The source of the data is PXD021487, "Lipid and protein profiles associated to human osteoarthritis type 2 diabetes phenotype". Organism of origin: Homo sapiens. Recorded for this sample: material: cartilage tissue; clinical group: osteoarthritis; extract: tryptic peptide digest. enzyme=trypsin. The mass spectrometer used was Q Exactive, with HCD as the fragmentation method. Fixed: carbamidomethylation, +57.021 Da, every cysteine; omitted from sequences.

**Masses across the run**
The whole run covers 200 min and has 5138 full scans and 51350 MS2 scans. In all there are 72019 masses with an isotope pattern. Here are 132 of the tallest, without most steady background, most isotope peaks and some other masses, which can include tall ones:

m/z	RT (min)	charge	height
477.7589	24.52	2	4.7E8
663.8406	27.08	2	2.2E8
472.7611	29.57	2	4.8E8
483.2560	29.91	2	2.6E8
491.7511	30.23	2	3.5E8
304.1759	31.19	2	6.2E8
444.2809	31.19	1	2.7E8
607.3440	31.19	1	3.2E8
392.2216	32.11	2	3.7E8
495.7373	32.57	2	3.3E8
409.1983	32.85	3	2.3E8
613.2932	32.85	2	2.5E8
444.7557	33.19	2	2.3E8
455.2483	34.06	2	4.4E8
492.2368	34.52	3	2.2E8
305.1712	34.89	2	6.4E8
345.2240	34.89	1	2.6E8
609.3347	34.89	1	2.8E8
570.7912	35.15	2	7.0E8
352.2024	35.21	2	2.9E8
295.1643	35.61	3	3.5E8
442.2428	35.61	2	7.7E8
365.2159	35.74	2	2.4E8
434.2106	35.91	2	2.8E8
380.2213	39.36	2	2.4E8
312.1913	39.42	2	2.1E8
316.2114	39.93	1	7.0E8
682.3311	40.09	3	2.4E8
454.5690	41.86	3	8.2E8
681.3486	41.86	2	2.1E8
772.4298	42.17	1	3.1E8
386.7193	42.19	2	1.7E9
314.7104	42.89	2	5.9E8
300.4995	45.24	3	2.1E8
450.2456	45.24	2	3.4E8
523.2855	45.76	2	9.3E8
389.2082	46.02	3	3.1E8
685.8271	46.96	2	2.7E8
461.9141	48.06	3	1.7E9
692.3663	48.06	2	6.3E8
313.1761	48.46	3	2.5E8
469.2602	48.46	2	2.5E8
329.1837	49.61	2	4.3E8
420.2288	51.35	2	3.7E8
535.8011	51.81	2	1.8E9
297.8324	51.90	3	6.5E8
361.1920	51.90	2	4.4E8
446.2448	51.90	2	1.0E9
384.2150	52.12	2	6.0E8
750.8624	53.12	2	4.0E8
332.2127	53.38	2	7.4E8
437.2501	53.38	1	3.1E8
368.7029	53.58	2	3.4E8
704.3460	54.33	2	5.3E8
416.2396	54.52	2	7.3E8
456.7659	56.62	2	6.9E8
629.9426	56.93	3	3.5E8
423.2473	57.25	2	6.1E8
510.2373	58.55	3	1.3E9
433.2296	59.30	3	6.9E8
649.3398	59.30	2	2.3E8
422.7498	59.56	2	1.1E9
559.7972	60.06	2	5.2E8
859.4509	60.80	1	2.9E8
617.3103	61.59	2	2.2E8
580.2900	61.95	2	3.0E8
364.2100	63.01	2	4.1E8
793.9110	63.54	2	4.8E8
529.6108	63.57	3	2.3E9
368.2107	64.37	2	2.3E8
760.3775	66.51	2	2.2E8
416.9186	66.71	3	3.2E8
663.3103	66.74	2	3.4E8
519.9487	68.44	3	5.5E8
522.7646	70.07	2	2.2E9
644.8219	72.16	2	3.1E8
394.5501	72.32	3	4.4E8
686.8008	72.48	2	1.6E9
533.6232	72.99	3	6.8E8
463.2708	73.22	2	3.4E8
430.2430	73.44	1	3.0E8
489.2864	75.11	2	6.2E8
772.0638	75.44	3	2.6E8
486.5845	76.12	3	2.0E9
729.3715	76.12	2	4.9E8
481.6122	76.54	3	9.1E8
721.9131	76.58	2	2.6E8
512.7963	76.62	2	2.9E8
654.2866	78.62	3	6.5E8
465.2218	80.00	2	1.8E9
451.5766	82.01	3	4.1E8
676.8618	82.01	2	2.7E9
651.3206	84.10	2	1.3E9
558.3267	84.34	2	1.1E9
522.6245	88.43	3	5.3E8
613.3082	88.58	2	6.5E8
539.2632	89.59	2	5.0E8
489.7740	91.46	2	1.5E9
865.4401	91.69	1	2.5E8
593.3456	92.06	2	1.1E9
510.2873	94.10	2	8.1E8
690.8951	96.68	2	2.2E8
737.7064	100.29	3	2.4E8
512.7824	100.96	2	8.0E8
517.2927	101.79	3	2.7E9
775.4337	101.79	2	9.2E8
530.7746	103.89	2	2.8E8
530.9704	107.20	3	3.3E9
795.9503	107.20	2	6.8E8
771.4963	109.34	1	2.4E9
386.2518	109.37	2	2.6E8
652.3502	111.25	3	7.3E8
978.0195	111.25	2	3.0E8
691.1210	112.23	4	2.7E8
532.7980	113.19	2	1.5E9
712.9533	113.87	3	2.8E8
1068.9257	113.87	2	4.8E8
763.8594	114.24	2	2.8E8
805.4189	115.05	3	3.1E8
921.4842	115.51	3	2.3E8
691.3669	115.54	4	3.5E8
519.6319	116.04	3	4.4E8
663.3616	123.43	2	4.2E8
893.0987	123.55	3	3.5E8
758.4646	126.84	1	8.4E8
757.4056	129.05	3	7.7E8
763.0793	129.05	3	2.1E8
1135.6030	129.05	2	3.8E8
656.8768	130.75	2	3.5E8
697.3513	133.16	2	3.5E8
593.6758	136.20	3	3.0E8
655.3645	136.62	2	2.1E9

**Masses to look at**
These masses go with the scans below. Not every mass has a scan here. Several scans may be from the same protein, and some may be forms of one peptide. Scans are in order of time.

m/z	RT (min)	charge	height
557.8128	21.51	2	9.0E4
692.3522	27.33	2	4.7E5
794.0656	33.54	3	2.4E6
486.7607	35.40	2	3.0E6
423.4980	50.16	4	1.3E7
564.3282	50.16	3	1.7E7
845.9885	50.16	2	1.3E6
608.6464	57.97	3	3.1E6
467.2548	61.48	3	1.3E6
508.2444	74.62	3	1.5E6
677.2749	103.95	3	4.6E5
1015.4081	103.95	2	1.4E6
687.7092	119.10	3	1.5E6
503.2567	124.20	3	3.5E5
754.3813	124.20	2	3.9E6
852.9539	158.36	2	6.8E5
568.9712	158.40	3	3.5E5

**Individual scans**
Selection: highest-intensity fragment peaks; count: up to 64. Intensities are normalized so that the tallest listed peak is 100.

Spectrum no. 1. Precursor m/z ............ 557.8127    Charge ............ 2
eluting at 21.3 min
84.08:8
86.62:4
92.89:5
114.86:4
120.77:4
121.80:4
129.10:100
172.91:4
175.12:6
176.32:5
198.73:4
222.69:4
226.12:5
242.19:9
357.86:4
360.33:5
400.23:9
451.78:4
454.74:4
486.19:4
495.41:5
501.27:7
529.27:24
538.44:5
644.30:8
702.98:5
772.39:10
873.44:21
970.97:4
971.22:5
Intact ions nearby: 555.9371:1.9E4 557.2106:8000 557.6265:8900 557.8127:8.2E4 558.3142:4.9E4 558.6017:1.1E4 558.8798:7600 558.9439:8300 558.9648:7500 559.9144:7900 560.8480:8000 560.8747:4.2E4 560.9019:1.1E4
Potential peptides: {"LKTKDEPQR": "99%"}
Protein: CD9 antigen (CD9, P21926)
Annotation:
K-NH3 immonium: 84.08
y1: 175.12
b2: 242.19
y3: 400.23
y8++: 501.27
y4: 529.27
y5: 644.30
y6: 772.39
y7: 873.44

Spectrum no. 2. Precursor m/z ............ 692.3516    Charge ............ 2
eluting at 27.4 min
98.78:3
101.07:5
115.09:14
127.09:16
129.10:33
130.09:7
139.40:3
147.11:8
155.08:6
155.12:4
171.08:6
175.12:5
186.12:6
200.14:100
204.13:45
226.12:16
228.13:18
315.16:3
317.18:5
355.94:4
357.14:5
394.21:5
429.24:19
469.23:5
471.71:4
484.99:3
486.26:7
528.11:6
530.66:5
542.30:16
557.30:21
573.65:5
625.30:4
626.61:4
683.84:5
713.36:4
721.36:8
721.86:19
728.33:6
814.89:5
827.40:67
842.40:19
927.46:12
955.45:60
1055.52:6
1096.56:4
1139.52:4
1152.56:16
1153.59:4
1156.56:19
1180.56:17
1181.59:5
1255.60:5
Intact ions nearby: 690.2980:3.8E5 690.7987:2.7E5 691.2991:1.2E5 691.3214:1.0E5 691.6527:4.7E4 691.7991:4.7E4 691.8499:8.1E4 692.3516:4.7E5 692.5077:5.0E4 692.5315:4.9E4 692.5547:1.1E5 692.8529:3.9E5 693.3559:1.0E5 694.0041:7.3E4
Potential peptides: unassigned

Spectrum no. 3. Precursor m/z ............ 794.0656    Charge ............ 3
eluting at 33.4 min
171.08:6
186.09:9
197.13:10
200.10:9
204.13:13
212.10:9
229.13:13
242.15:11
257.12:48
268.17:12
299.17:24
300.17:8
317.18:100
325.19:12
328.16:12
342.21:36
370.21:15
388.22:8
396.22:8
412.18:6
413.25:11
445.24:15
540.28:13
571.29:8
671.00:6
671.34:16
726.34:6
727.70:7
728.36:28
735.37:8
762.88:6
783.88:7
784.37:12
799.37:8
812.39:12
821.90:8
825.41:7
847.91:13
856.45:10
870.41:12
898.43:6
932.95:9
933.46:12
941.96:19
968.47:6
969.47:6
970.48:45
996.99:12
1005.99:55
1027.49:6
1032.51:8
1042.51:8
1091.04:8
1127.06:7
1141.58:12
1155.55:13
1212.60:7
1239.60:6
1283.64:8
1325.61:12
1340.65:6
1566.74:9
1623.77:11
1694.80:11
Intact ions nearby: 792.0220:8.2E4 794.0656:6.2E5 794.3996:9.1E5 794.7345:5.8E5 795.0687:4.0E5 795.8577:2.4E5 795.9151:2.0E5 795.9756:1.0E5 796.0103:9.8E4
Potential peptides: none found

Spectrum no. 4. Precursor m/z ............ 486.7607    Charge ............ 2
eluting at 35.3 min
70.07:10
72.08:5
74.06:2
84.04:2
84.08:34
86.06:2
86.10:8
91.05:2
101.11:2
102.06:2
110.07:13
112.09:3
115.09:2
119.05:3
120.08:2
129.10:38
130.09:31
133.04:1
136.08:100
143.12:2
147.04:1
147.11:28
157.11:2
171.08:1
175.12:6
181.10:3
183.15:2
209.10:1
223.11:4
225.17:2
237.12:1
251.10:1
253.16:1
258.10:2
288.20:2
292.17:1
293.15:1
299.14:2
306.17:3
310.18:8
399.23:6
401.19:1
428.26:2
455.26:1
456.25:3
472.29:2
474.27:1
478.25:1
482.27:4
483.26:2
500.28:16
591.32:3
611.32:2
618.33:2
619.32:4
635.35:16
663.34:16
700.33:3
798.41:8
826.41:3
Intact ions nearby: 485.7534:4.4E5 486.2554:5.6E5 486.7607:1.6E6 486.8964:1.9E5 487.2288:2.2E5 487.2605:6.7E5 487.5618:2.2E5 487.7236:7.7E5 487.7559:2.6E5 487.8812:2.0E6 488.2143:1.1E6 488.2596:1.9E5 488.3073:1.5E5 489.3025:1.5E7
Potential peptides: {"RLETYYK": "98%"}
Protein: Adenylate kinase isoenzyme 1 (AK1, P00568)
Annotation:
T immonium: 74.06
E-H2O immonium: 84.04
K-NH3 immonium: 84.08
L/I immonium: 86.10
K immonium: 101.11
E immonium: 102.06
R-NH3 immonium: 112.09
y1-H2O: 129.10
y1-NH3: 130.09
Y immonium: 136.08
y1: 147.11
b2-NH3: 253.16
y2-H2O: 292.17
y2-NH3: 293.15
y2: 310.18
b3: 399.23
a4: 472.29
precursor-NH3++: 478.25
b4-H2O: 482.27
b4: 500.28
a5: 635.35
b5: 663.34
a6: 798.41
b6: 826.41

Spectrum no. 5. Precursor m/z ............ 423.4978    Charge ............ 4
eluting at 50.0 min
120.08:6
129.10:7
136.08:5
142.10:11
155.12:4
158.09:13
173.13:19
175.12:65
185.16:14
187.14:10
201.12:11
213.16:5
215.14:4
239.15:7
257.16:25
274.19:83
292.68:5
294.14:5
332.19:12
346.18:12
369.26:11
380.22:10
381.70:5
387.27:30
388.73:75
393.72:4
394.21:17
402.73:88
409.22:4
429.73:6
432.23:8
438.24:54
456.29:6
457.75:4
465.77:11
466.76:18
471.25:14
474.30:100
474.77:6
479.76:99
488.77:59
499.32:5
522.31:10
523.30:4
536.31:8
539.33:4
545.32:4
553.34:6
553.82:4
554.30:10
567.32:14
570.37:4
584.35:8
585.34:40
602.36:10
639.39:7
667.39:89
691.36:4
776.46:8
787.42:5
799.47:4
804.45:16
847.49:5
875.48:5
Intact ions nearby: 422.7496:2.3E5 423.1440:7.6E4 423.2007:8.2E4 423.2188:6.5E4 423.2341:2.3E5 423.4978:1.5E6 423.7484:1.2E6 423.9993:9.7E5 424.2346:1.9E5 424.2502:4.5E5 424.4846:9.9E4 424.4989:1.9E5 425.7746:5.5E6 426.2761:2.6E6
Potential peptides: {"IVRPSNHATIQSIVR": "99%"}
Protein: Growth/differentiation factor 10 (GDF10, P55107)
Annotation:
y1-NH3: 158.09
int. SI-CO: 173.13
y1: 175.12
a2: 185.16
int. TI-CO: 187.14
int. SI: 201.12
b2: 213.16
int. TI: 215.14
y2-NH3: 257.16
y2: 274.19
y5-H2O++: 292.68
b3: 369.26
y10+++: 380.22
y3: 387.27
b7-H2O++: 393.72
b7-NH3++: 394.21
b7++: 402.73
y11+++: 409.22
b8-NH3++: 429.73
b8++: 438.24
y4-H2O: 456.29
y4: 474.30
b9-H2O++: 479.76
b9++: 488.77
b10-H2O++: 536.31
b10++: 545.32
b5: 553.34
y5-H2O: 584.35
y5-NH3: 585.34
y5: 602.36
a6: 639.39
b6: 667.39
a7: 776.46
b7-NH3: 787.42
y7-NH3: 799.47
b7: 804.45
a8: 847.49
b8: 875.48

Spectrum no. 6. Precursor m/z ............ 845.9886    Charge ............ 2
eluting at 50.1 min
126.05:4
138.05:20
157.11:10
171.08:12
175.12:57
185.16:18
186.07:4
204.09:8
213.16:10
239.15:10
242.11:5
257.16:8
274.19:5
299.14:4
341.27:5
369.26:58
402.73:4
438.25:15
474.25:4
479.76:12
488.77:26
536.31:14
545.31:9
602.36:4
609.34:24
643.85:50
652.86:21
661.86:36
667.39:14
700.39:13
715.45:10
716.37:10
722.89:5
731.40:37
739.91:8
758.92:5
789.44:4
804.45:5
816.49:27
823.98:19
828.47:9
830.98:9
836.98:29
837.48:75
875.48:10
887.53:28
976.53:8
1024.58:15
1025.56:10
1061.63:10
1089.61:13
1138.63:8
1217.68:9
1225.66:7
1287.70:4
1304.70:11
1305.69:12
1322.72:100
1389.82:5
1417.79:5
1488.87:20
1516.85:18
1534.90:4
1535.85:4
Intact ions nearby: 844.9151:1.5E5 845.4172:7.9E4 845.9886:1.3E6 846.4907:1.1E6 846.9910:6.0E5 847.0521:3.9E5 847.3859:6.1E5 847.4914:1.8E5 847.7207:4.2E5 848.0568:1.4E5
The same neutral mass as scan 5, at another charge and at about the same time. Shared peaks include that scan's b7++, b8, b8++, b9++, b10++, y1, y2 and y5.
Potential peptides: {"IVRPSNHATIQSIVR": "99%"}
Protein: Growth/differentiation factor 10 (GDF10, P55107)
Annotation:
y1-H2O: 157.11
y1: 175.12
a2: 185.16
b2: 213.16
y2-NH3: 257.16
y2: 274.19
int. PSN: 299.14
a3: 341.27
b3: 369.26
b7++: 402.73
b8++: 438.25
b9-H2O++: 479.76
b9++: 488.77
b10-H2O++: 536.31
b10++: 545.31
y5: 602.36
b11++: 609.34
b12-H2O++: 643.85
b12++: 652.86
y12++: 661.86
b6: 667.39
b13-H2O++: 700.39
y6: 715.45
y13-NH3++: 731.40
y13++: 739.91
b14++: 758.92
y14++: 789.44
b7: 804.45
y7: 816.49
precursor-H2O++: 836.98
precursor-NH3++: 837.48
b8: 875.48
y8: 887.53
b9: 976.53
y9: 1024.58
b10: 1089.61
y10: 1138.63
b11: 1217.68
y11: 1225.66
b12: 1304.70
y12-NH3: 1305.69
y12: 1322.72
b13: 1417.79
a14: 1488.87
b14: 1516.85

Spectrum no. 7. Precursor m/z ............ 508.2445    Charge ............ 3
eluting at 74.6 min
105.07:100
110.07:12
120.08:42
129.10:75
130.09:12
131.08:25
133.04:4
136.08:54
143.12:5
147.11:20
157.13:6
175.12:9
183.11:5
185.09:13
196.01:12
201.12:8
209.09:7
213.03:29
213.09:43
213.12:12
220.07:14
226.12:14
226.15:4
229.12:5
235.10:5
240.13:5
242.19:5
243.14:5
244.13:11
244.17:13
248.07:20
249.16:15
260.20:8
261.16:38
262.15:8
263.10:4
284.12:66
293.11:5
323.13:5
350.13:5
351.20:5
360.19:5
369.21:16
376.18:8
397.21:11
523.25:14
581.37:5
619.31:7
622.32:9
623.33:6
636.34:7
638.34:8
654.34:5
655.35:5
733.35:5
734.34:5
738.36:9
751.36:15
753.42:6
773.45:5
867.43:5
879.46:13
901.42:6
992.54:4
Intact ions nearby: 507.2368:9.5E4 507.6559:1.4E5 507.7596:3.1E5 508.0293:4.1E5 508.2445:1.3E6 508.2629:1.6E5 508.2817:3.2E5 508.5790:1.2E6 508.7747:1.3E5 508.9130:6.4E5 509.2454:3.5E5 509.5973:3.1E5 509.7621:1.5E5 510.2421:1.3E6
Potential peptides: {"SCPDAIKEVFDNK": "99%"}
Protein: CD9 antigen (CD9, P21926)
Annotation:
F immonium: 120.08
y1-H2O: 129.10
y1-NH3: 130.09
y2++: 131.08
C(cam) immonium: 133.04
y1: 147.11
a2: 220.07
y2-H2O: 243.14
y2-NH3: 244.13
b2: 248.07
y2: 261.16
int. PDA: 284.12
y3: 376.18
int. PDAI: 397.21
y4: 523.25
y5: 622.32
y11++: 638.34
int. PDAIKE: 654.34
y6-H2O: 733.35
y6: 751.36
y7: 879.46
y8: 992.54

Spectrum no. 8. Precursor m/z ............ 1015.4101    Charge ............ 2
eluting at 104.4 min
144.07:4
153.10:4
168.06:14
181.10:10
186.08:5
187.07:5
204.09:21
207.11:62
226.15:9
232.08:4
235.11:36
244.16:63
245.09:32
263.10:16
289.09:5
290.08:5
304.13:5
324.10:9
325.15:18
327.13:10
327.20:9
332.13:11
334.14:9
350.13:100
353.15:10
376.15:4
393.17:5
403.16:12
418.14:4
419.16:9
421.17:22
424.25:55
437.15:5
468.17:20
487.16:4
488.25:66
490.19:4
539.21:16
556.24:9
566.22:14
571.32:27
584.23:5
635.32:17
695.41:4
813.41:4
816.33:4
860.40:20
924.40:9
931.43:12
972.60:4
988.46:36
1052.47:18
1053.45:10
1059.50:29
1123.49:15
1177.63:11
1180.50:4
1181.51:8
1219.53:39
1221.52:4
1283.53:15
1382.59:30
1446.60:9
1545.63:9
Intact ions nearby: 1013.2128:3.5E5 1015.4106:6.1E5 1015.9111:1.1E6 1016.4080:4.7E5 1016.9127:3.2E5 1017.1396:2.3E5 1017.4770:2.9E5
Potential peptides: {"SFDAYYCAGACEFPM(ox)PK": "99%"}
Protein: Growth/differentiation factor 10 (GDF10, P55107)
Annotation:
int. DA: 187.07
a2: 207.11
y2-H2O: 226.15
int. CA: 232.08
b2: 235.11
y2: 244.16
int. PM(ox): 245.09
int. FD: 263.10
int. CAG: 289.09
int. CE: 290.08
int. YC: 324.10
y3-CH4SO: 327.20
b3-H2O: 332.13
int. FDA: 334.14
b3: 350.13
a4: 393.17
b4-H2O: 403.16
int. GACE: 418.14
b4: 421.17
y4-CH4SO: 424.25
int. CEF: 437.15
int. YYC: 487.16
y4: 488.25
a5: 556.24
b5-H2O: 566.22
y5-CH4SO: 571.32
b5: 584.23
y5: 635.32
y7-CH4SO: 860.40
y7: 924.40
y8-CH4SO: 931.43
y9-CH4SO: 988.46
y10-CH4SO: 1059.50
y10: 1123.49
y11-CH4SO: 1219.53
y11: 1283.53
y12-CH4SO: 1382.59
y12: 1446.60

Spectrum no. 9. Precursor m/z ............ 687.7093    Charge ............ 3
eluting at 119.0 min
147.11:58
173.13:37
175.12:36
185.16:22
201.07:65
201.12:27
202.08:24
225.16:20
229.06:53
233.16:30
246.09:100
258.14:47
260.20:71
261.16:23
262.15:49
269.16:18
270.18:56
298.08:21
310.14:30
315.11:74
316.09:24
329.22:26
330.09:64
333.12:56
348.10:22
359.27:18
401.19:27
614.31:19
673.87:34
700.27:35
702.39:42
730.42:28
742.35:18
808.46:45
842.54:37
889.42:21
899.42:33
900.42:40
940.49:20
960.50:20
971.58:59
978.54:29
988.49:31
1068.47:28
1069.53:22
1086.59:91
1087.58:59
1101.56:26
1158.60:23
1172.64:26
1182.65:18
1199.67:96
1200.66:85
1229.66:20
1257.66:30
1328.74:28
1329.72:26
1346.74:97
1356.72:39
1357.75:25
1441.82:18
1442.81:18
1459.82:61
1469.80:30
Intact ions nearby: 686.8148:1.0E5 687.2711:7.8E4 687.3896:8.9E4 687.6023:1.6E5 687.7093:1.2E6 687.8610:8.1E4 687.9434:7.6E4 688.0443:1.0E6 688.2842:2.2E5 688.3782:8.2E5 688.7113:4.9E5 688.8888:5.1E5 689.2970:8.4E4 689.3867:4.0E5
Potential peptides: {"MNSLGVLFLDENRNVVLK": "99%"}
Protein: Growth/differentiation factor 10 (GDF10, P55107)
Annotation:
y1: 147.11
int. SL-CO: 173.13
int. SL: 201.12
int. NS: 202.08
b2-NH3: 229.06
int. LF-CO: 233.16
b2: 246.09
int. SLG: 258.14
y2: 260.20
int. LF: 261.16
int. LGV: 270.18
b3-H2O: 315.11
b3-NH3: 316.09
b3: 333.12
y3: 359.27
y11++: 673.87
y12++: 730.42
y14++: 808.46
y9: 1086.59
y10-NH3: 1182.65
y10: 1199.67
y11-H2O: 1328.74
y11-NH3: 1329.72
y11: 1346.74
y12-H2O: 1441.82
y12-NH3: 1442.81
y12: 1459.82

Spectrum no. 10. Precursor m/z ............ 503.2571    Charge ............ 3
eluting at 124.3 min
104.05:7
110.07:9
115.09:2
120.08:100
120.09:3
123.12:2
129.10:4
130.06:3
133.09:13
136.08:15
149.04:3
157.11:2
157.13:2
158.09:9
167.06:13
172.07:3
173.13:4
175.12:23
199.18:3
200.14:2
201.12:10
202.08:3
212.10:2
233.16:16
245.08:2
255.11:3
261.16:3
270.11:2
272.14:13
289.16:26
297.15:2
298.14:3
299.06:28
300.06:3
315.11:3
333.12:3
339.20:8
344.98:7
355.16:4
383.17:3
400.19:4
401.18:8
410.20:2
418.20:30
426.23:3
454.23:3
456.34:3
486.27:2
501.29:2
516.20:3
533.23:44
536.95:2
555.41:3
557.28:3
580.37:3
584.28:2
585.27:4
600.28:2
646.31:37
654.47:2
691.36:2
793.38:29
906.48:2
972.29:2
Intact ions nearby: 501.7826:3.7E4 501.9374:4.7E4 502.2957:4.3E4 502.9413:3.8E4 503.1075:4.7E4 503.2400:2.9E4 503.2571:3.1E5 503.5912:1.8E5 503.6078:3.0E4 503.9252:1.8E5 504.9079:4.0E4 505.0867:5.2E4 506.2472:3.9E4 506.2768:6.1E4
Relative to scan 9, this peptide measures about 553.36 Da lighter. The peaks in common include that scan's b3. Moved by the same mass: that scan's y9 to 533.23 (y4 here), y10 to 646.31 (y5 here), y11 to 793.38 (y6 here).
Potential peptides: {"MNSLGVLFLDENR": "99%"}
Protein: Growth/differentiation factor 10 (GDF10, P55107)
Annotation:
M immonium: 104.05
F immonium: 120.08
y1-H2O: 157.11
y1-NH3: 158.09
int. SL-CO: 173.13
y1: 175.12
int. SL: 201.12
int. NS: 202.08
int. LF-CO: 233.16
int. DE: 245.08
int. LF: 261.16
y2-NH3: 272.14
y2: 289.16
b3-H2O: 315.11
b3: 333.12
y3-H2O: 400.19
y3-NH3: 401.18
y3: 418.20
y4-NH3: 516.20
y4: 533.23
b6-H2O: 584.28
b6-NH3: 585.27
y5: 646.31
y6: 793.38

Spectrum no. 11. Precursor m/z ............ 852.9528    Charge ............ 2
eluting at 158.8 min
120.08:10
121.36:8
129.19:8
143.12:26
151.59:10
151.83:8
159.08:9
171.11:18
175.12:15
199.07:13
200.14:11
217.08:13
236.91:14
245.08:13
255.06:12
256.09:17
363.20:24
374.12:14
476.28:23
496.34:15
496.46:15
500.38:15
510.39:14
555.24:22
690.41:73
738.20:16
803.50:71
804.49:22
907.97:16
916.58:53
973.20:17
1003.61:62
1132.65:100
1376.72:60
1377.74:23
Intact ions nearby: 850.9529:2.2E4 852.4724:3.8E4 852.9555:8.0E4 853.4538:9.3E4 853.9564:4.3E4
Potential peptides: {"GLGTDEESILTLLTSR": "99%"}
Protein: Annexin A5 (ANXA5, P08758)
Annotation:
a2: 143.12
int. GT: 159.08
b2: 171.11
y1: 175.12
int. TD-H2O: 199.07
a3: 200.14
int. TD: 217.08
int. DE: 245.08
y3: 363.20
y4: 476.28
b6-H2O: 555.24
y6: 690.41
y7: 803.50
y8: 916.58
y9: 1003.61
y10: 1132.65
y12: 1376.72

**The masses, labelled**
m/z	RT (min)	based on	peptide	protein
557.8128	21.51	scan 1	LKTKDEPQR	CD9
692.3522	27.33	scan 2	unknown	-
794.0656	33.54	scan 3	unknown	-
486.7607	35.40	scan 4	RLETYYK	AK1
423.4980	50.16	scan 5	IVRPSNHATIQSIVR	GDF10
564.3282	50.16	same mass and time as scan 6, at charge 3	IVRPSNHATIQSIVR	GDF10
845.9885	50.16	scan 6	IVRPSNHATIQSIVR	GDF10
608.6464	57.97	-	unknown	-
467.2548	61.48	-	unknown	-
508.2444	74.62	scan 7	SCPDAIKEVFDNK	CD9
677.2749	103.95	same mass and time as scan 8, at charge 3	SFDAYYCAGACEFPM(ox)PK	GDF10
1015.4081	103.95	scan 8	SFDAYYCAGACEFPM(ox)PK	GDF10
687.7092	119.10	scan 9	MNSLGVLFLDENRNVVLK	GDF10
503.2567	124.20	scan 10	MNSLGVLFLDENR	GDF10
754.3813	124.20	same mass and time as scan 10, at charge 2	MNSLGVLFLDENR	GDF10
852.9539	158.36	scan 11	GLGTDEESILTLLTSR	ANXA5
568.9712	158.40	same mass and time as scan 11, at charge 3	GLGTDEESILTLLTSR	ANXA5

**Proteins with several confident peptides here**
- Scans 1 and 7: 2 peptides of CD9 antigen (CD9, P21926). These scans cover residues 132-140 and 180-192 of its 228 residues.
- Scans 5, 6, 8, 9 and 10: 4 peptides of Growth/differentiation factor 10 (GDF10, P55107). These scans cover residues 399-430 and 448-465 of its 478 residues.